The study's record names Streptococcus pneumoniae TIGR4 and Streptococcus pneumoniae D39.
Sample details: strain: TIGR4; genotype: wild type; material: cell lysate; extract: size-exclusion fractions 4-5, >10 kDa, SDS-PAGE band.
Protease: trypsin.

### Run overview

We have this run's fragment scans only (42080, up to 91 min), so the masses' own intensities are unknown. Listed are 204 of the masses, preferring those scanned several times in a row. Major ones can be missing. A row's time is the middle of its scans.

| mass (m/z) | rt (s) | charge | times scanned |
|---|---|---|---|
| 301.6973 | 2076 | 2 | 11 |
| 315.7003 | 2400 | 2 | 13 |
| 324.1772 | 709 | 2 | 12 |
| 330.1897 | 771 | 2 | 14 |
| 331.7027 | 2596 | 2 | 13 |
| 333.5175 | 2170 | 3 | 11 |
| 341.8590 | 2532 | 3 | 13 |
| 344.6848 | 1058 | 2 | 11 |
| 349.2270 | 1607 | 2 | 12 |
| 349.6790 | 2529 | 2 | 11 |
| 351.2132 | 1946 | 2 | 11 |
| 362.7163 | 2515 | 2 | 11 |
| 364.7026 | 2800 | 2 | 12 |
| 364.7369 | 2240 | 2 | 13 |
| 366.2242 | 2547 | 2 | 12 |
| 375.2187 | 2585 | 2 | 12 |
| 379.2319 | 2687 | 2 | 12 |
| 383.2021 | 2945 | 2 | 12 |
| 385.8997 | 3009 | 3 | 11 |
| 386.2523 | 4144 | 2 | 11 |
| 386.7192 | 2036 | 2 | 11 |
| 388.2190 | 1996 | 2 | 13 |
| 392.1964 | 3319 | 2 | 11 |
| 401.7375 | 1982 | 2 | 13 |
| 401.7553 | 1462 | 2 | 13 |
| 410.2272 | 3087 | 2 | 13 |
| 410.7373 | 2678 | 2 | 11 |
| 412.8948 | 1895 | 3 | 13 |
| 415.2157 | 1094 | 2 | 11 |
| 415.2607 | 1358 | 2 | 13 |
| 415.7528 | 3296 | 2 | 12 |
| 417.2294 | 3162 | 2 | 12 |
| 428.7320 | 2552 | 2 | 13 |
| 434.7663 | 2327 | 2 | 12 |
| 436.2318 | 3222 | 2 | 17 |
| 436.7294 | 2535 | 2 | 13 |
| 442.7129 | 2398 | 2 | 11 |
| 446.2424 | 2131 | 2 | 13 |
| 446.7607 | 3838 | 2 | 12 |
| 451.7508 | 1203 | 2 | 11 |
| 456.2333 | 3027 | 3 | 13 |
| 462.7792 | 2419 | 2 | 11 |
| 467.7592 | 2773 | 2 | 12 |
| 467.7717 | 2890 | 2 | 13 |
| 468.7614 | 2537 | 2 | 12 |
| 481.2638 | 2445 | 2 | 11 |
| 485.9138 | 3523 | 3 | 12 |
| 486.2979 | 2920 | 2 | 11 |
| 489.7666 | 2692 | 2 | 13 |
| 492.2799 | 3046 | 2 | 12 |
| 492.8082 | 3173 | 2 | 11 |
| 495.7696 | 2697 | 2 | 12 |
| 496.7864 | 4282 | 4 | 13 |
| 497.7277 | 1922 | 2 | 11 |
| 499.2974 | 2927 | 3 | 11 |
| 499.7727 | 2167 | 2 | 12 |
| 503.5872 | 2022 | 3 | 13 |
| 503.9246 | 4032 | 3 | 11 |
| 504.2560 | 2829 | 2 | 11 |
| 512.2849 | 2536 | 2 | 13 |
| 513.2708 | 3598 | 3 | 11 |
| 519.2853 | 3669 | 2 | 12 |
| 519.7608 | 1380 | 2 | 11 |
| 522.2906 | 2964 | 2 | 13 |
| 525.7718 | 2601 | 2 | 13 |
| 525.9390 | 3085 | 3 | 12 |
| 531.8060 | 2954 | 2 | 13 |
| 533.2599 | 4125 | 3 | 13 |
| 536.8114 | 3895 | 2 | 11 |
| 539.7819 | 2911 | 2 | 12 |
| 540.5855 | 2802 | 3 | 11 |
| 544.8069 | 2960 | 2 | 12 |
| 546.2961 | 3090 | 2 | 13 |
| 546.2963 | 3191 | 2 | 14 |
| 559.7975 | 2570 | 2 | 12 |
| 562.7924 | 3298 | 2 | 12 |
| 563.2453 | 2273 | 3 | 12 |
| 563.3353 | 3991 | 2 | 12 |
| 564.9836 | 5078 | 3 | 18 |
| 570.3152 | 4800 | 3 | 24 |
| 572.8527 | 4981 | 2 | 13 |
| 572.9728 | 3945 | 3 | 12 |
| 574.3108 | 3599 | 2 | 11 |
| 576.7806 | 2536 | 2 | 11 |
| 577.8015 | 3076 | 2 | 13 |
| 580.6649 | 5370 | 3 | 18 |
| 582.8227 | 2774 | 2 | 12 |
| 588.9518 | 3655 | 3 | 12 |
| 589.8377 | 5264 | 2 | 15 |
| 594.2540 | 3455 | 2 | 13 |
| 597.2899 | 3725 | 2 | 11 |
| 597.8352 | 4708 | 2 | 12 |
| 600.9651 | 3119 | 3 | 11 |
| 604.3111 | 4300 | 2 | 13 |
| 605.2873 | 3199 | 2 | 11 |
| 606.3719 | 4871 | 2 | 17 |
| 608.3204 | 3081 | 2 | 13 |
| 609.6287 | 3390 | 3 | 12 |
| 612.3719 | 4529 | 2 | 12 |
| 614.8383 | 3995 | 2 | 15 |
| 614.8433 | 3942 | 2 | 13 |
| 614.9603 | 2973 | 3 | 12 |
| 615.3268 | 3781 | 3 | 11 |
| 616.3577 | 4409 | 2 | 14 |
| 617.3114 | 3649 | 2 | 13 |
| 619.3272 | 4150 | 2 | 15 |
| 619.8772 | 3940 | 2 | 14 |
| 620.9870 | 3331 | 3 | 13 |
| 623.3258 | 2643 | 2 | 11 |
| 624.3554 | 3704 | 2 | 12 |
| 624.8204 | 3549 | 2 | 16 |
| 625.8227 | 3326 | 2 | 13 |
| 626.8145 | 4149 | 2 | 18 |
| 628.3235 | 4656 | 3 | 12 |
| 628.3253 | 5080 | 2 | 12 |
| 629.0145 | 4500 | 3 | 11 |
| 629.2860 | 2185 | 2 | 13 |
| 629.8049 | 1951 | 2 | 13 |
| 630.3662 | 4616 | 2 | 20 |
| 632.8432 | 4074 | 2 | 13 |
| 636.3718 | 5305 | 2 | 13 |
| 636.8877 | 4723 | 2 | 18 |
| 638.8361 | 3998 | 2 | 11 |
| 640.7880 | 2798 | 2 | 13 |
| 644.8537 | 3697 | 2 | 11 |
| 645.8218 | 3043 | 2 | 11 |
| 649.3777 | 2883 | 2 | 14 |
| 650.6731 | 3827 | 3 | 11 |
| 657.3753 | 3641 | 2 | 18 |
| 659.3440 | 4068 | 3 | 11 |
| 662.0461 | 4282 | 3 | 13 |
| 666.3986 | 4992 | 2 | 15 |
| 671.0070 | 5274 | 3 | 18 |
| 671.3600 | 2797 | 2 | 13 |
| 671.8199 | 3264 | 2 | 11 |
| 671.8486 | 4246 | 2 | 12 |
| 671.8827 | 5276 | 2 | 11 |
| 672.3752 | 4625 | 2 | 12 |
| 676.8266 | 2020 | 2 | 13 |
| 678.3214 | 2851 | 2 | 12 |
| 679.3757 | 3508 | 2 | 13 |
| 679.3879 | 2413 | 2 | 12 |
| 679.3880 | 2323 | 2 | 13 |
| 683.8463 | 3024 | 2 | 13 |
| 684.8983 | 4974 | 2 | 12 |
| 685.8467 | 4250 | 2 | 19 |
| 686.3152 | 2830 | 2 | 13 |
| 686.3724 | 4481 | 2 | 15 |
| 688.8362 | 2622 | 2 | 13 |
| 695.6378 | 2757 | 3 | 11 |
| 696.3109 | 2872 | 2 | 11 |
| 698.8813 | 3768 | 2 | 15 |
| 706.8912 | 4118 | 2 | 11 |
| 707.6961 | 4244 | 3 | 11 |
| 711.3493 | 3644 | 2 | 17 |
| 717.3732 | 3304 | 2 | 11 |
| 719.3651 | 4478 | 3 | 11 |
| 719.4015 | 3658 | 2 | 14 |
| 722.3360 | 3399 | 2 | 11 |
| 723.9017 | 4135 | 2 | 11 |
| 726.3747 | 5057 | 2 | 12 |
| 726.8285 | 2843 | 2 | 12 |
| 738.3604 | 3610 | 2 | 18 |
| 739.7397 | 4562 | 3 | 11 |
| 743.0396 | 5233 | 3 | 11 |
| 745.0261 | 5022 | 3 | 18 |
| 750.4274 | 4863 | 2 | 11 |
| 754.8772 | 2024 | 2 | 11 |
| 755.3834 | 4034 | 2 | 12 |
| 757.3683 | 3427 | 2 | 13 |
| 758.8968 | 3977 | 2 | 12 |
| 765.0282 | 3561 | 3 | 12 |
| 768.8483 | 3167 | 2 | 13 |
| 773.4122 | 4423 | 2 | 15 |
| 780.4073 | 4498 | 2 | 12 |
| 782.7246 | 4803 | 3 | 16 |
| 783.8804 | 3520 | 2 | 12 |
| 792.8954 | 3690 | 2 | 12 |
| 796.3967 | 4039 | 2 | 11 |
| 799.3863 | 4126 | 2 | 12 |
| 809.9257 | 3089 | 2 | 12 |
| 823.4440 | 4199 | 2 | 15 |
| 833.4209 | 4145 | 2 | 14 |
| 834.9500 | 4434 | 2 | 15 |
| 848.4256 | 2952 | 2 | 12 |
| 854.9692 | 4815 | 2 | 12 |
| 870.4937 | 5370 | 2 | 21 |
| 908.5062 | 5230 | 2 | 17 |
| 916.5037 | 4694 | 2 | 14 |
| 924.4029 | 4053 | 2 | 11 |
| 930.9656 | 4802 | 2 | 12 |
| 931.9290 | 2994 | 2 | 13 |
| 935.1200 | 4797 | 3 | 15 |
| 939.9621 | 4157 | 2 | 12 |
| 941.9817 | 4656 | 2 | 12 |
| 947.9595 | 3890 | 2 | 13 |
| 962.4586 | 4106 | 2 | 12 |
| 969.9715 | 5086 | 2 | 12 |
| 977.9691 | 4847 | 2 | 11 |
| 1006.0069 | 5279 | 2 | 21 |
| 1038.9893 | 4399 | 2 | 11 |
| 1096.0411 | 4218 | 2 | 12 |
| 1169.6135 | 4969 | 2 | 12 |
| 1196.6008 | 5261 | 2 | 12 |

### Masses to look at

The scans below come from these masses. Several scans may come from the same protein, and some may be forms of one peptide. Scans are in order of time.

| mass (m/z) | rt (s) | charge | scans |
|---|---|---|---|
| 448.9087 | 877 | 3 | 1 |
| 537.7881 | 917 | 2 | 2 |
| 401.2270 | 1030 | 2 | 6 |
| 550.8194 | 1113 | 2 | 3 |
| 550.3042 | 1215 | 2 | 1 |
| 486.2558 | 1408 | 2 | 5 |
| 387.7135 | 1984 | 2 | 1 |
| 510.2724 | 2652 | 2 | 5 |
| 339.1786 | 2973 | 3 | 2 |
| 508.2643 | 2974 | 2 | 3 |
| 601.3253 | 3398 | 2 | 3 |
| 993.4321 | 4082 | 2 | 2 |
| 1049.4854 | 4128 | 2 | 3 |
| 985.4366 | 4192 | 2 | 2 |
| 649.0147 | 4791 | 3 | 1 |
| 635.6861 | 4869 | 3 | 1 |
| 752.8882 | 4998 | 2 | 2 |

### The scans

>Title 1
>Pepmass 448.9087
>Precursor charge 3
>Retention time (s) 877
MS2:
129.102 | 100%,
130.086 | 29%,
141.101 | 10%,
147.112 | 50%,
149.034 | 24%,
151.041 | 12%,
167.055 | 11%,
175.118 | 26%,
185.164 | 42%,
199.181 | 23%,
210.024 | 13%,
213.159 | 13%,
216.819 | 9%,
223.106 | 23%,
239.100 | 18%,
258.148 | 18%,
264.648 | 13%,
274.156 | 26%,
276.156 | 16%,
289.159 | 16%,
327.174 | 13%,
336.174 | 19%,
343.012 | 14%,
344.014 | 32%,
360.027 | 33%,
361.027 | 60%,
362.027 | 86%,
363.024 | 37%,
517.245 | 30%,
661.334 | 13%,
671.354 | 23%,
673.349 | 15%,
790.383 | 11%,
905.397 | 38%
Annotated peaks: 175.118 [y1] | 185.164 [a2] | 213.159 [b2] | 264.648 [y4-H2O²⁺] | 289.159 [y2] | 517.245 [y8²⁺] | 661.334 [y5] | 790.383 [y6] | 905.397 [y7]
Top candidate: VLVKDEDEKNR
Confidence: near certain, 99%
Source protein: Homoserine dehydrogenase (hom, A0A0H2ZNU7)

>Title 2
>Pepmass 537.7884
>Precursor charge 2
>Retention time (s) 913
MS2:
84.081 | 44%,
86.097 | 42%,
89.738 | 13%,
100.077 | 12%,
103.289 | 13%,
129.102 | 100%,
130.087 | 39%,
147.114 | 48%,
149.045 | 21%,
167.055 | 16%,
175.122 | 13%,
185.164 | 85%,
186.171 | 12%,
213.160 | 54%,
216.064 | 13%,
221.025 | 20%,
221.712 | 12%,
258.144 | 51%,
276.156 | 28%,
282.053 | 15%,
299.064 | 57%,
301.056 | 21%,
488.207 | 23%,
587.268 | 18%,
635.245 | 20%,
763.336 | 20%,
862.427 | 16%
Annotated peaks: 84.081 [imm. K-NH3] | 86.097 [imm. L/I] | 129.102 [y1-H2O] | 130.087 [y1-NH3] | 147.114 [y1] | 185.164 [a2] | 213.160 [b2] | 258.144 [y2-H2O] | 276.156 [y2] | 635.245 [y5] | 763.336 [y6] | 862.427 [y7]
Top candidate: VLVKDEDEK
Confidence: near certain, 99%
Source protein: Homoserine dehydrogenase (hom, A0A0H2ZNU7)

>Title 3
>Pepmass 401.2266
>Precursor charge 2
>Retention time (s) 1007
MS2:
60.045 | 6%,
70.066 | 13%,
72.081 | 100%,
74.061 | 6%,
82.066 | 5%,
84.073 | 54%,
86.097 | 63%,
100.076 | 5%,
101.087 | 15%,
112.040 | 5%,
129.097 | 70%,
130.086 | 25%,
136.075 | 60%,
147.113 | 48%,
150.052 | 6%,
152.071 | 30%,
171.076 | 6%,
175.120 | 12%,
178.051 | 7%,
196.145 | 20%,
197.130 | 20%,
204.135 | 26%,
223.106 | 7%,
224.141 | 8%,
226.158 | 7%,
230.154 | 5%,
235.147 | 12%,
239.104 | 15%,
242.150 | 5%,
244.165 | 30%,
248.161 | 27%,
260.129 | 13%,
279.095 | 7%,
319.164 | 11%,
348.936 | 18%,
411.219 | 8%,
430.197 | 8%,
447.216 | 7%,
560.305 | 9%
Annotated peaks: 86.097 [imm. L/I] | 130.086 [y1-NH3] | 147.113 [y1] | 204.135 [y2] | 224.141 [b2-H2O] | 242.150 [b2] | 319.164 [y3] | 430.197 [y4-NH3] | 447.216 [y4] | 560.305 [y5]
Top candidate: QILQDGK
Confidence: near certain, 98%
Source protein: Homoserine dehydrogenase (hom, A0A0H2ZNU7)

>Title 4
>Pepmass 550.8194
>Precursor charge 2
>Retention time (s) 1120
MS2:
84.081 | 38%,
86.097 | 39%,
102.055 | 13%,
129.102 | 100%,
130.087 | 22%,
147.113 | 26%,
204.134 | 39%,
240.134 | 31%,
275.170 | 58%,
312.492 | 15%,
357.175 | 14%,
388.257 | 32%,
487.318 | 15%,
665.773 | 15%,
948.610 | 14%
Annotated peaks: 84.081 [imm. K-NH3] | 86.097 [imm. L/I] | 102.055 [a1] | 129.102 [y1-H2O] | 130.087 [y1-NH3] | 147.113 [y1] | 204.134 [y2] | 240.134 [b2-H2O] | 275.170 [y3] | 357.175 [internal-ENL] | 388.257 [y4] | 487.318 [y5]
Top candidate: EKENLVIAGK
Confidence: likely, 80%
Source protein: a variant or close relative of Ergothioneine transporter EgtUBC (egtUBC, A0A0H2ZQB9), if the peptide is right

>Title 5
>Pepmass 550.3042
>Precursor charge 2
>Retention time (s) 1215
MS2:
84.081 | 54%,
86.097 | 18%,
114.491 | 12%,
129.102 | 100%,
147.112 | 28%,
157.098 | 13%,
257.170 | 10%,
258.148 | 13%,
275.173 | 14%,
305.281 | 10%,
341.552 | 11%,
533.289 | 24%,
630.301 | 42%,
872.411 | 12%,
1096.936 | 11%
Annotated peaks: 84.081 [imm. K-NH3] | 86.097 [imm. L/I] | 129.102 [y1-H2O] | 147.112 [y1] | 258.148 [y2-NH3] | 275.173 [y2] | 630.301 [y5]
Top candidate: KVIEPEEQK
Confidence: very likely, 90%
Source protein: DUF3042 domain-containing protein (SPD_0582, A0A0H2ZMX2)

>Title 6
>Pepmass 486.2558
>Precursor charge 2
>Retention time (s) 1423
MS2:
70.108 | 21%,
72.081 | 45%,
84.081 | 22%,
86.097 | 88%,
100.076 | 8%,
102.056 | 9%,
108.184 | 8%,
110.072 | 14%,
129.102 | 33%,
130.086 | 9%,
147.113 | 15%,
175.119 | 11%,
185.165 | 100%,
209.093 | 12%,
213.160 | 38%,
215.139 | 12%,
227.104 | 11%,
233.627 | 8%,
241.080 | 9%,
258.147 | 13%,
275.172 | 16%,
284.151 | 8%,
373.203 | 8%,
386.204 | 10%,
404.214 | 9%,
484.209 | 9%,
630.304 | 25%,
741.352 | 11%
Against scan 5, the neutral mass is about 128.10 Da lighter. Shared peaks include scan 5's y1, y2 and y5.
Annotated peaks: 72.081 [imm. V] | 84.081 [imm. K-NH3] | 86.097 [imm. L/I] | 102.056 [imm. E] | 129.102 [y1-H2O] | 130.086 [y1-NH3] | 147.113 [y1] | 185.165 [a2] | 209.093 [internal-EP-H2O] | 213.160 [b2] | 227.104 [internal-EP] | 258.147 [y2-NH3] | 275.172 [y2] | 386.204 [y3-H2O] | 404.214 [y3] | 630.304 [y5]
Top candidate: VIEPEEQK
Confidence: near certain, 99%
Source protein: DUF3042 domain-containing protein (SPD_0582, A0A0H2ZMX2)

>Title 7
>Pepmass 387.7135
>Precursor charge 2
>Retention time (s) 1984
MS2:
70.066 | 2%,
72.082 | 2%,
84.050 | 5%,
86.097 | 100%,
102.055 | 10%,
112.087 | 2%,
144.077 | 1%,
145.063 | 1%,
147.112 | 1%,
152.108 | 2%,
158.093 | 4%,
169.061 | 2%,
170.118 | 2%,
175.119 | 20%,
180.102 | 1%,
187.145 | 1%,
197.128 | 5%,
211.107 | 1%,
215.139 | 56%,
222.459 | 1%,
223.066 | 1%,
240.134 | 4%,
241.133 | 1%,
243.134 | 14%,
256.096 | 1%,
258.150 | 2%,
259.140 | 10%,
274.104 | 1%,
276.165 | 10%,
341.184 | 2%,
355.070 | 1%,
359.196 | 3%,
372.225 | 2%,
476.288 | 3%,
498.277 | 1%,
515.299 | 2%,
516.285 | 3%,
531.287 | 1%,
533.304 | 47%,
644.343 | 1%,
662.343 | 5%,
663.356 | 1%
Annotated peaks: no ion series assigned
Top candidate: not identified

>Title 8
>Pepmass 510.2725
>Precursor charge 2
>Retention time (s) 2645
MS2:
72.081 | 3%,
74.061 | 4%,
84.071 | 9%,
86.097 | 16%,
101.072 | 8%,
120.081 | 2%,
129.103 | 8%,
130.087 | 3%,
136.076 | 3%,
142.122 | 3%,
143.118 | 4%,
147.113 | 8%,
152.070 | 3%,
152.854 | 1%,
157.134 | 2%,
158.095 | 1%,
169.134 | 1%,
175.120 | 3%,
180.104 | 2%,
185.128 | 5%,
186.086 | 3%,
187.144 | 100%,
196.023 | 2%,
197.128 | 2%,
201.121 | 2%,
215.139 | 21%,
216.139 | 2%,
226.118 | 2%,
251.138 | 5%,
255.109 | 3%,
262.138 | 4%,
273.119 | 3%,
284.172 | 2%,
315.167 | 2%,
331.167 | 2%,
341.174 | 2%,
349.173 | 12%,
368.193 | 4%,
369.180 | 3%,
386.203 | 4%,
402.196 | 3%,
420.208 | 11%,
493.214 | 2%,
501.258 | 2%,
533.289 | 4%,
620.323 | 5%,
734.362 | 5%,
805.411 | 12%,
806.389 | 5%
Annotated peaks: 74.061 [a1] | 86.097 [imm. L/I] | 129.103 [y1-H2O] | 130.087 [y1-NH3] | 147.113 [y1] | 157.134 [internal-LA-CO] | 185.128 [internal-LA] | 186.086 [internal-AN] | 187.144 [a2] | 197.128 [b2-H2O] | 215.139 [b2] | 255.109 [internal-ANS-H2O] | 262.138 [y2] | 273.119 [internal-ANS] | 315.167 [internal-NSL] | 331.167 [y3-H2O] | 349.173 [y3] | 386.203 [internal-LANS] | 402.196 [y4-H2O] | 420.208 [y4] | 501.258 [parent-H2O²⁺] | 533.289 [y5] | 620.323 [y6] | 734.362 [y7] | 805.411 [y8]
Top candidate: TLANSLASDK
Confidence: near certain, 99%
Source protein: Homoserine dehydrogenase (hom, A0A0H2ZNU7)

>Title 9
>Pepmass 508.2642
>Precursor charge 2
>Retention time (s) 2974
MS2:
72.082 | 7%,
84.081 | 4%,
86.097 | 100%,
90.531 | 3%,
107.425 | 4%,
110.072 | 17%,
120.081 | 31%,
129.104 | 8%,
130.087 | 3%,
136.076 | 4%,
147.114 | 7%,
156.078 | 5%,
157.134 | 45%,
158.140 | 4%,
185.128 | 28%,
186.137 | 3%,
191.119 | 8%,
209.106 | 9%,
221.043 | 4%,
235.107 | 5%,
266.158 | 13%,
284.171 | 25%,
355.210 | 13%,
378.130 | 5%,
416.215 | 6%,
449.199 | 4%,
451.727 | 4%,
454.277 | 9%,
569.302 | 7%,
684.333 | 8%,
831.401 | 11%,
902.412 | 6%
Annotated peaks: 72.082 [imm. V] | 84.081 [imm. K-NH3] | 86.097 [imm. L/I] | 110.072 [imm. H] | 120.081 [imm. F] | 129.104 [y1-H2O] | 130.087 [y1-NH3] | 147.114 [y1] | 157.134 [a2] | 185.128 [b2] | 284.171 [y2] | 355.210 [y3] | 378.130 [internal-FDD] | 451.727 [y8²⁺] | 454.277 [y4] | 569.302 [y5] | 684.333 [y6] | 831.401 [y7]
Top candidate: IAFDDVAHK
Confidence: near certain, 99%
Source protein: Homoserine dehydrogenase (hom, A0A0H2ZNU7)

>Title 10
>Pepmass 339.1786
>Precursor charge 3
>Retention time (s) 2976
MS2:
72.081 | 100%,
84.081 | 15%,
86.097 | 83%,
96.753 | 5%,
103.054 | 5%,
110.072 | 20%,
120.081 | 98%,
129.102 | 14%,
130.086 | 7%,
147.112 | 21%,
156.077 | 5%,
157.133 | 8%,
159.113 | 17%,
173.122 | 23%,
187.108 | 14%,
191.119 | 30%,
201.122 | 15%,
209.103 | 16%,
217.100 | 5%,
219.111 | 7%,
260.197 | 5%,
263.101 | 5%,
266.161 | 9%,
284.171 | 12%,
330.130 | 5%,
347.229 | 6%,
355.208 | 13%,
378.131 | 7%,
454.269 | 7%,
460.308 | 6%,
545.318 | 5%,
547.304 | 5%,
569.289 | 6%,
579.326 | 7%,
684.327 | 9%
Same neutral mass as scan 9, at another charge and at about the same time. Recurring here: that scan's y1, y2, y3 and y6.
Annotated peaks: 72.081 [imm. V] | 84.081 [imm. K-NH3] | 86.097 [imm. L/I] | 110.072 [imm. H] | 120.081 [imm. F] | 129.102 [y1-H2O] | 130.086 [y1-NH3] | 147.112 [y1] | 157.133 [a2] | 191.119 [internal-AF-CO] | 209.103 [internal-AH] | 219.111 [internal-AF] | 263.101 [internal-FD] | 266.161 [y2-H2O] | 284.171 [y2] | 330.130 [internal-DDV] | 355.208 [y3] | 378.131 [internal-FDD] | 684.327 [y6]
Top candidate: IAFDDVAHK
Confidence: near certain, 99%
Source protein: Homoserine dehydrogenase (hom, A0A0H2ZNU7)

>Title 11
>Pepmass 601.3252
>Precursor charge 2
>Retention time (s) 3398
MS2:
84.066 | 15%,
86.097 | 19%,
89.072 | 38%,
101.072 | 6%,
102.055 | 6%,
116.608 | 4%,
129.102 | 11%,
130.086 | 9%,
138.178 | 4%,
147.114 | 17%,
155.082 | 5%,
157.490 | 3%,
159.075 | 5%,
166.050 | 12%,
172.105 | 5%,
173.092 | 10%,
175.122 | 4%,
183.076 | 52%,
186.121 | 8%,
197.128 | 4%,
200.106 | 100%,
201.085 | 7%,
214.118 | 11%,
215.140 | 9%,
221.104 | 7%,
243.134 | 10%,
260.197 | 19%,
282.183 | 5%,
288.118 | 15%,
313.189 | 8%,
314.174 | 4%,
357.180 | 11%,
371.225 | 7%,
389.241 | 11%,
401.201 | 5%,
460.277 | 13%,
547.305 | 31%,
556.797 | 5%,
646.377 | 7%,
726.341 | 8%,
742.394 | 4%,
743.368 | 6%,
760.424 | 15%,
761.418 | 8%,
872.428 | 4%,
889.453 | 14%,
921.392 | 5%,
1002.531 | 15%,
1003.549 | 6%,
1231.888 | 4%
Annotated peaks: 86.097 [imm. L/I] | 101.072 [imm. Q] | 102.055 [imm. E] | 129.102 [y1-H2O] | 130.086 [y1-NH3] | 147.114 [y1] | 159.075 [internal-SA] | 172.105 [a2] | 173.092 [internal-AE-CO] | 183.076 [b2-NH3] | 200.106 [b2] | 201.085 [internal-AE] | 214.118 [internal-NV] | 215.140 [internal-LE-CO] | 243.134 [internal-LE] | 260.197 [y2] | 288.118 [internal-SAE] | 313.189 [b3] | 314.174 [internal-AEL] | 357.180 [internal-LEN] | 371.225 [y3-H2O] | 389.241 [y3] | 401.201 [internal-SAEL] | 460.277 [y4] | 547.305 [y5] | 556.797 [y10-H2O²⁺] | 646.377 [y6] | 760.424 [y7] | 872.428 [y8-NH3] | 889.453 [y8] | 1002.531 [y9]
Top candidate: AQLENVSAELK
Confidence: near certain, 99%
Source protein: Homoserine dehydrogenase (hom, A0A0H2ZNU7)

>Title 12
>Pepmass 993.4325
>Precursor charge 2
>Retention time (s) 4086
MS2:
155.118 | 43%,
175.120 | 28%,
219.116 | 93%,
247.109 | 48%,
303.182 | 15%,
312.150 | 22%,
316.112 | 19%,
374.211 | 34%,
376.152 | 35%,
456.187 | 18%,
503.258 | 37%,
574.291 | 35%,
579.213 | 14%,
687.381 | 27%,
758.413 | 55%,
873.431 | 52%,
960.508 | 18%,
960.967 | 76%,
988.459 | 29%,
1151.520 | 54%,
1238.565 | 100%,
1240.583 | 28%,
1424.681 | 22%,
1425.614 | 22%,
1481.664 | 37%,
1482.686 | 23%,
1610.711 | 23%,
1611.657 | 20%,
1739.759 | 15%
Annotated peaks: 175.120 [y1] | 219.116 [a2] | 247.109 [b2] | 303.182 [y2] | 316.112 [internal-EEG] | 374.211 [y3] | 376.152 [b3] | 503.258 [y4] | 574.291 [y5] | 687.381 [y6] | 758.413 [y7] | 873.431 [y8] | 988.459 [y9] | 1151.520 [y10] | 1238.565 [y11] | 1481.664 [y13] | 1610.711 [y14] | 1739.759 [y15]
Top candidate: M(ox)VEEGWSYDDALAEAQR
Confidence: near certain, 99%
Source protein: Homoserine dehydrogenase (hom, A0A0H2ZNU7)

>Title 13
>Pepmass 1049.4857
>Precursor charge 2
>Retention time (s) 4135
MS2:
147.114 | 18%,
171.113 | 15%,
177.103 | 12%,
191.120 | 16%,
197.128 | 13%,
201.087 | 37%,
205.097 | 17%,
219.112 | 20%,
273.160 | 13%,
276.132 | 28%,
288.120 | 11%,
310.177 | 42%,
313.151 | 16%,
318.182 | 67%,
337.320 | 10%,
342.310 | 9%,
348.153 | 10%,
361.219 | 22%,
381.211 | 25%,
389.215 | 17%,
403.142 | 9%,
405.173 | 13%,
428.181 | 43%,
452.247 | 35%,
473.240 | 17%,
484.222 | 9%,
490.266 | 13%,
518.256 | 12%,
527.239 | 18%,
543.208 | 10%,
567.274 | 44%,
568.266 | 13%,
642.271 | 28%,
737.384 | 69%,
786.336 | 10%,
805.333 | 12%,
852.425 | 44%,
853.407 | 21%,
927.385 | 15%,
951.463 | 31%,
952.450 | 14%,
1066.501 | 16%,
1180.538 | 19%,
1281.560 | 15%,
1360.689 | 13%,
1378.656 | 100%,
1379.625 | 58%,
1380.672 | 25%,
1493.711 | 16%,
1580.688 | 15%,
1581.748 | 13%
Annotated peaks: 147.114 [y1] | 171.113 [b2] | 177.103 [internal-GF-CO] | 201.087 [internal-AE] | 205.097 [internal-GF] | 219.112 [internal-FA] | 276.132 [internal-GFA] | 288.120 [internal-AES] | 310.177 [y2] | 313.151 [internal-PTN] | 318.182 [b3] | 348.153 [internal-FAE] | 381.211 [y3] | 389.215 [b4] | 403.142 [internal-AESD] | 405.173 [internal-GFAE] | 452.247 [y4] | 490.266 [a5] | 518.256 [b5] | 567.274 [y5] | 642.271 [internal-PTNDVD] | 737.384 [y7] | 852.425 [y8] | 951.463 [y9] | 1066.501 [y10] | 1180.538 [y11] | 1378.656 [y13] | 1580.688 [y15]
Top candidate: LGFAESDPTNDVDGIDAAYK
Confidence: near certain, 99%
Source protein: Homoserine dehydrogenase (hom, A0A0H2ZNU7)

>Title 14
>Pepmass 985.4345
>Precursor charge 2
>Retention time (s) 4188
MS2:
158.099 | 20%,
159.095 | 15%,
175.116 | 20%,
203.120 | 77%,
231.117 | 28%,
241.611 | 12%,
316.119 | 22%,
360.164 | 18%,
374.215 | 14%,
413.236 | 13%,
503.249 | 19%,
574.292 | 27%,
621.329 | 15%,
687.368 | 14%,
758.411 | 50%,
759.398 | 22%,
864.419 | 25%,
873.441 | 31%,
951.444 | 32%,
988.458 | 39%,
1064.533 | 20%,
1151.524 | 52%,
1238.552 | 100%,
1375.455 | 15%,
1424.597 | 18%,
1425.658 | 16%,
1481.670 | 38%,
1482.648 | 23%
Relative to scan 12, this peptide measures about 16.00 Da lighter. The peaks in common include scan 12's y5, y6, y7, y8, y9, y10, y11 and y13. Shifted by that mass: scan 12's b2 to 231.117, b3 to 360.164.
Annotated peaks: 175.116 [y1] | 203.120 [a2] | 231.117 [b2] | 360.164 [b3] | 374.215 [y3] | 503.249 [y4] | 574.292 [y5] | 687.368 [y6] | 758.411 [y7] | 873.441 [y8] | 988.458 [y9] | 1151.524 [y10] | 1238.552 [y11] | 1481.670 [y13]
Top candidate: MVEEGWSYDDALAEAQR
Confidence: near certain, 99%
Source protein: Homoserine dehydrogenase (hom, A0A0H2ZNU7)

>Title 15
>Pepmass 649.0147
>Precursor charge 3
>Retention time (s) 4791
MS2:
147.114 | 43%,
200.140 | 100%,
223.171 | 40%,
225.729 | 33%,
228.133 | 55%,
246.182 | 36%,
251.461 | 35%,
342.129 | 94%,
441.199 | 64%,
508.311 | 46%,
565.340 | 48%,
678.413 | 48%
Annotated peaks: 147.114 [y1] | 200.140 [a2] | 228.133 [b2] | 246.182 [y2] | 342.129 [internal-PED] | 441.199 [internal-PEDV] | 508.311 [y4] | 565.340 [y5] | 678.413 [y6]
Top candidate: NITPEDVAVAQELGYVVK
Confidence: very likely, 90%
Source protein: Homoserine dehydrogenase (hom, A0A0H2ZNU7)

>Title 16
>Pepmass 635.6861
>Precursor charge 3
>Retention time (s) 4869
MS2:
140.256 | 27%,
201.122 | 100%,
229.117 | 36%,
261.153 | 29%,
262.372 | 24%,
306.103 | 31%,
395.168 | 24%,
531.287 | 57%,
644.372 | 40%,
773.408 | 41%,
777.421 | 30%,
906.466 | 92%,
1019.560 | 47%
Annotated peaks: 201.122 [a2] | 229.117 [b2] | 261.153 [y2] | 395.168 [internal-HGAE] | 531.287 [y5] | 644.372 [y6] | 773.408 [y7] | 777.421 [b8] | 906.466 [b9] | 1019.560 [b10]
Top candidate: DLLAVHGAELLEIAQANK
Confidence: very likely, 90%
Source protein: Homoserine dehydrogenase (hom, A0A0H2ZNU7)

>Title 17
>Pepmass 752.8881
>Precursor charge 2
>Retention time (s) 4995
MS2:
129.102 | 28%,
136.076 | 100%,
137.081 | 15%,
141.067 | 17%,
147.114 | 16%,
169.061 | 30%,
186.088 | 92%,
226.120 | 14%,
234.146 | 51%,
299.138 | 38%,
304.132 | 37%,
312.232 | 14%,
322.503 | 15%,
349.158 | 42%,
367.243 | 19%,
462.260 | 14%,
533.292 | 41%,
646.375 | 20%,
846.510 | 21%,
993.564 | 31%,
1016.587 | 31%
Annotated peaks: 129.102 [y1-H2O] | 136.076 [imm. Y] | 137.081 [imm. Y 13C] | 147.114 [y1] | 169.061 [b2-NH3] | 186.088 [b2] | 234.146 [y2] | 462.260 [y4] | 533.292 [y5] | 646.375 [y6] | 846.510 [y8] | 993.564 [y9]
Top candidate: ANYYFSILALDSK
Confidence: near certain, 99%
Source protein: Homoserine dehydrogenase (hom, A0A0H2ZNU7)

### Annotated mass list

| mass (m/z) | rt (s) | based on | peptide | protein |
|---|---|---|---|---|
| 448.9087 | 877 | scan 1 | VLVKDEDEKNR | hom |
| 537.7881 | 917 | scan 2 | VLVKDEDEK | hom |
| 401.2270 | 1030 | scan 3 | QILQDGK | hom |
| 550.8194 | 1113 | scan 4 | EKENLVIAGK (uncertain) | a variant or close relative of egtUBC, if the peptide is right |
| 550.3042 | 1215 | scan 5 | KVIEPEEQK | DUF3042 domain-containing protein (A0A0H2ZMX2) |
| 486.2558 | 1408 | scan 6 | VIEPEEQK | DUF3042 domain-containing protein (A0A0H2ZMX2) |
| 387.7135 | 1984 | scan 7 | unknown | - |
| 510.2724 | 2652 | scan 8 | TLANSLASDK | hom |
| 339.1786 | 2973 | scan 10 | IAFDDVAHK | hom |
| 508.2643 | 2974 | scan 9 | IAFDDVAHK | hom |
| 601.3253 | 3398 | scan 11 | AQLENVSAELK | hom |
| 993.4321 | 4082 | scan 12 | M(ox)VEEGWSYDDALAEAQR | hom |
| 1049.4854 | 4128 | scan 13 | LGFAESDPTNDVDGIDAAYK | hom |
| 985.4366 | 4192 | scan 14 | MVEEGWSYDDALAEAQR | hom |
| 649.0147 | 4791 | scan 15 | NITPEDVAVAQELGYVVK | hom |
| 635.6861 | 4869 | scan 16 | DLLAVHGAELLEIAQANK | hom |
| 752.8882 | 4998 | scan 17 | ANYYFSILALDSK | hom |

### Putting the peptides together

- Scans 1, 2, 3, 8, 9, 10, 11, 12, 13, 14, 15, 16 and 17: 11 peptides of Homoserine dehydrogenase (hom, A0A0H2ZNU7). These scans cover residues 41-51, 107-124, 142-151, 170-206, 219-227, 231-248, 348-360, 379-385 and 402-412 of its 428 residues.
- Scans 5 and 6: 2 peptides of DUF3042 domain-containing protein (SPD_0582, A0A0H2ZMX2). These scans cover residues 30-38 of its 56 residues.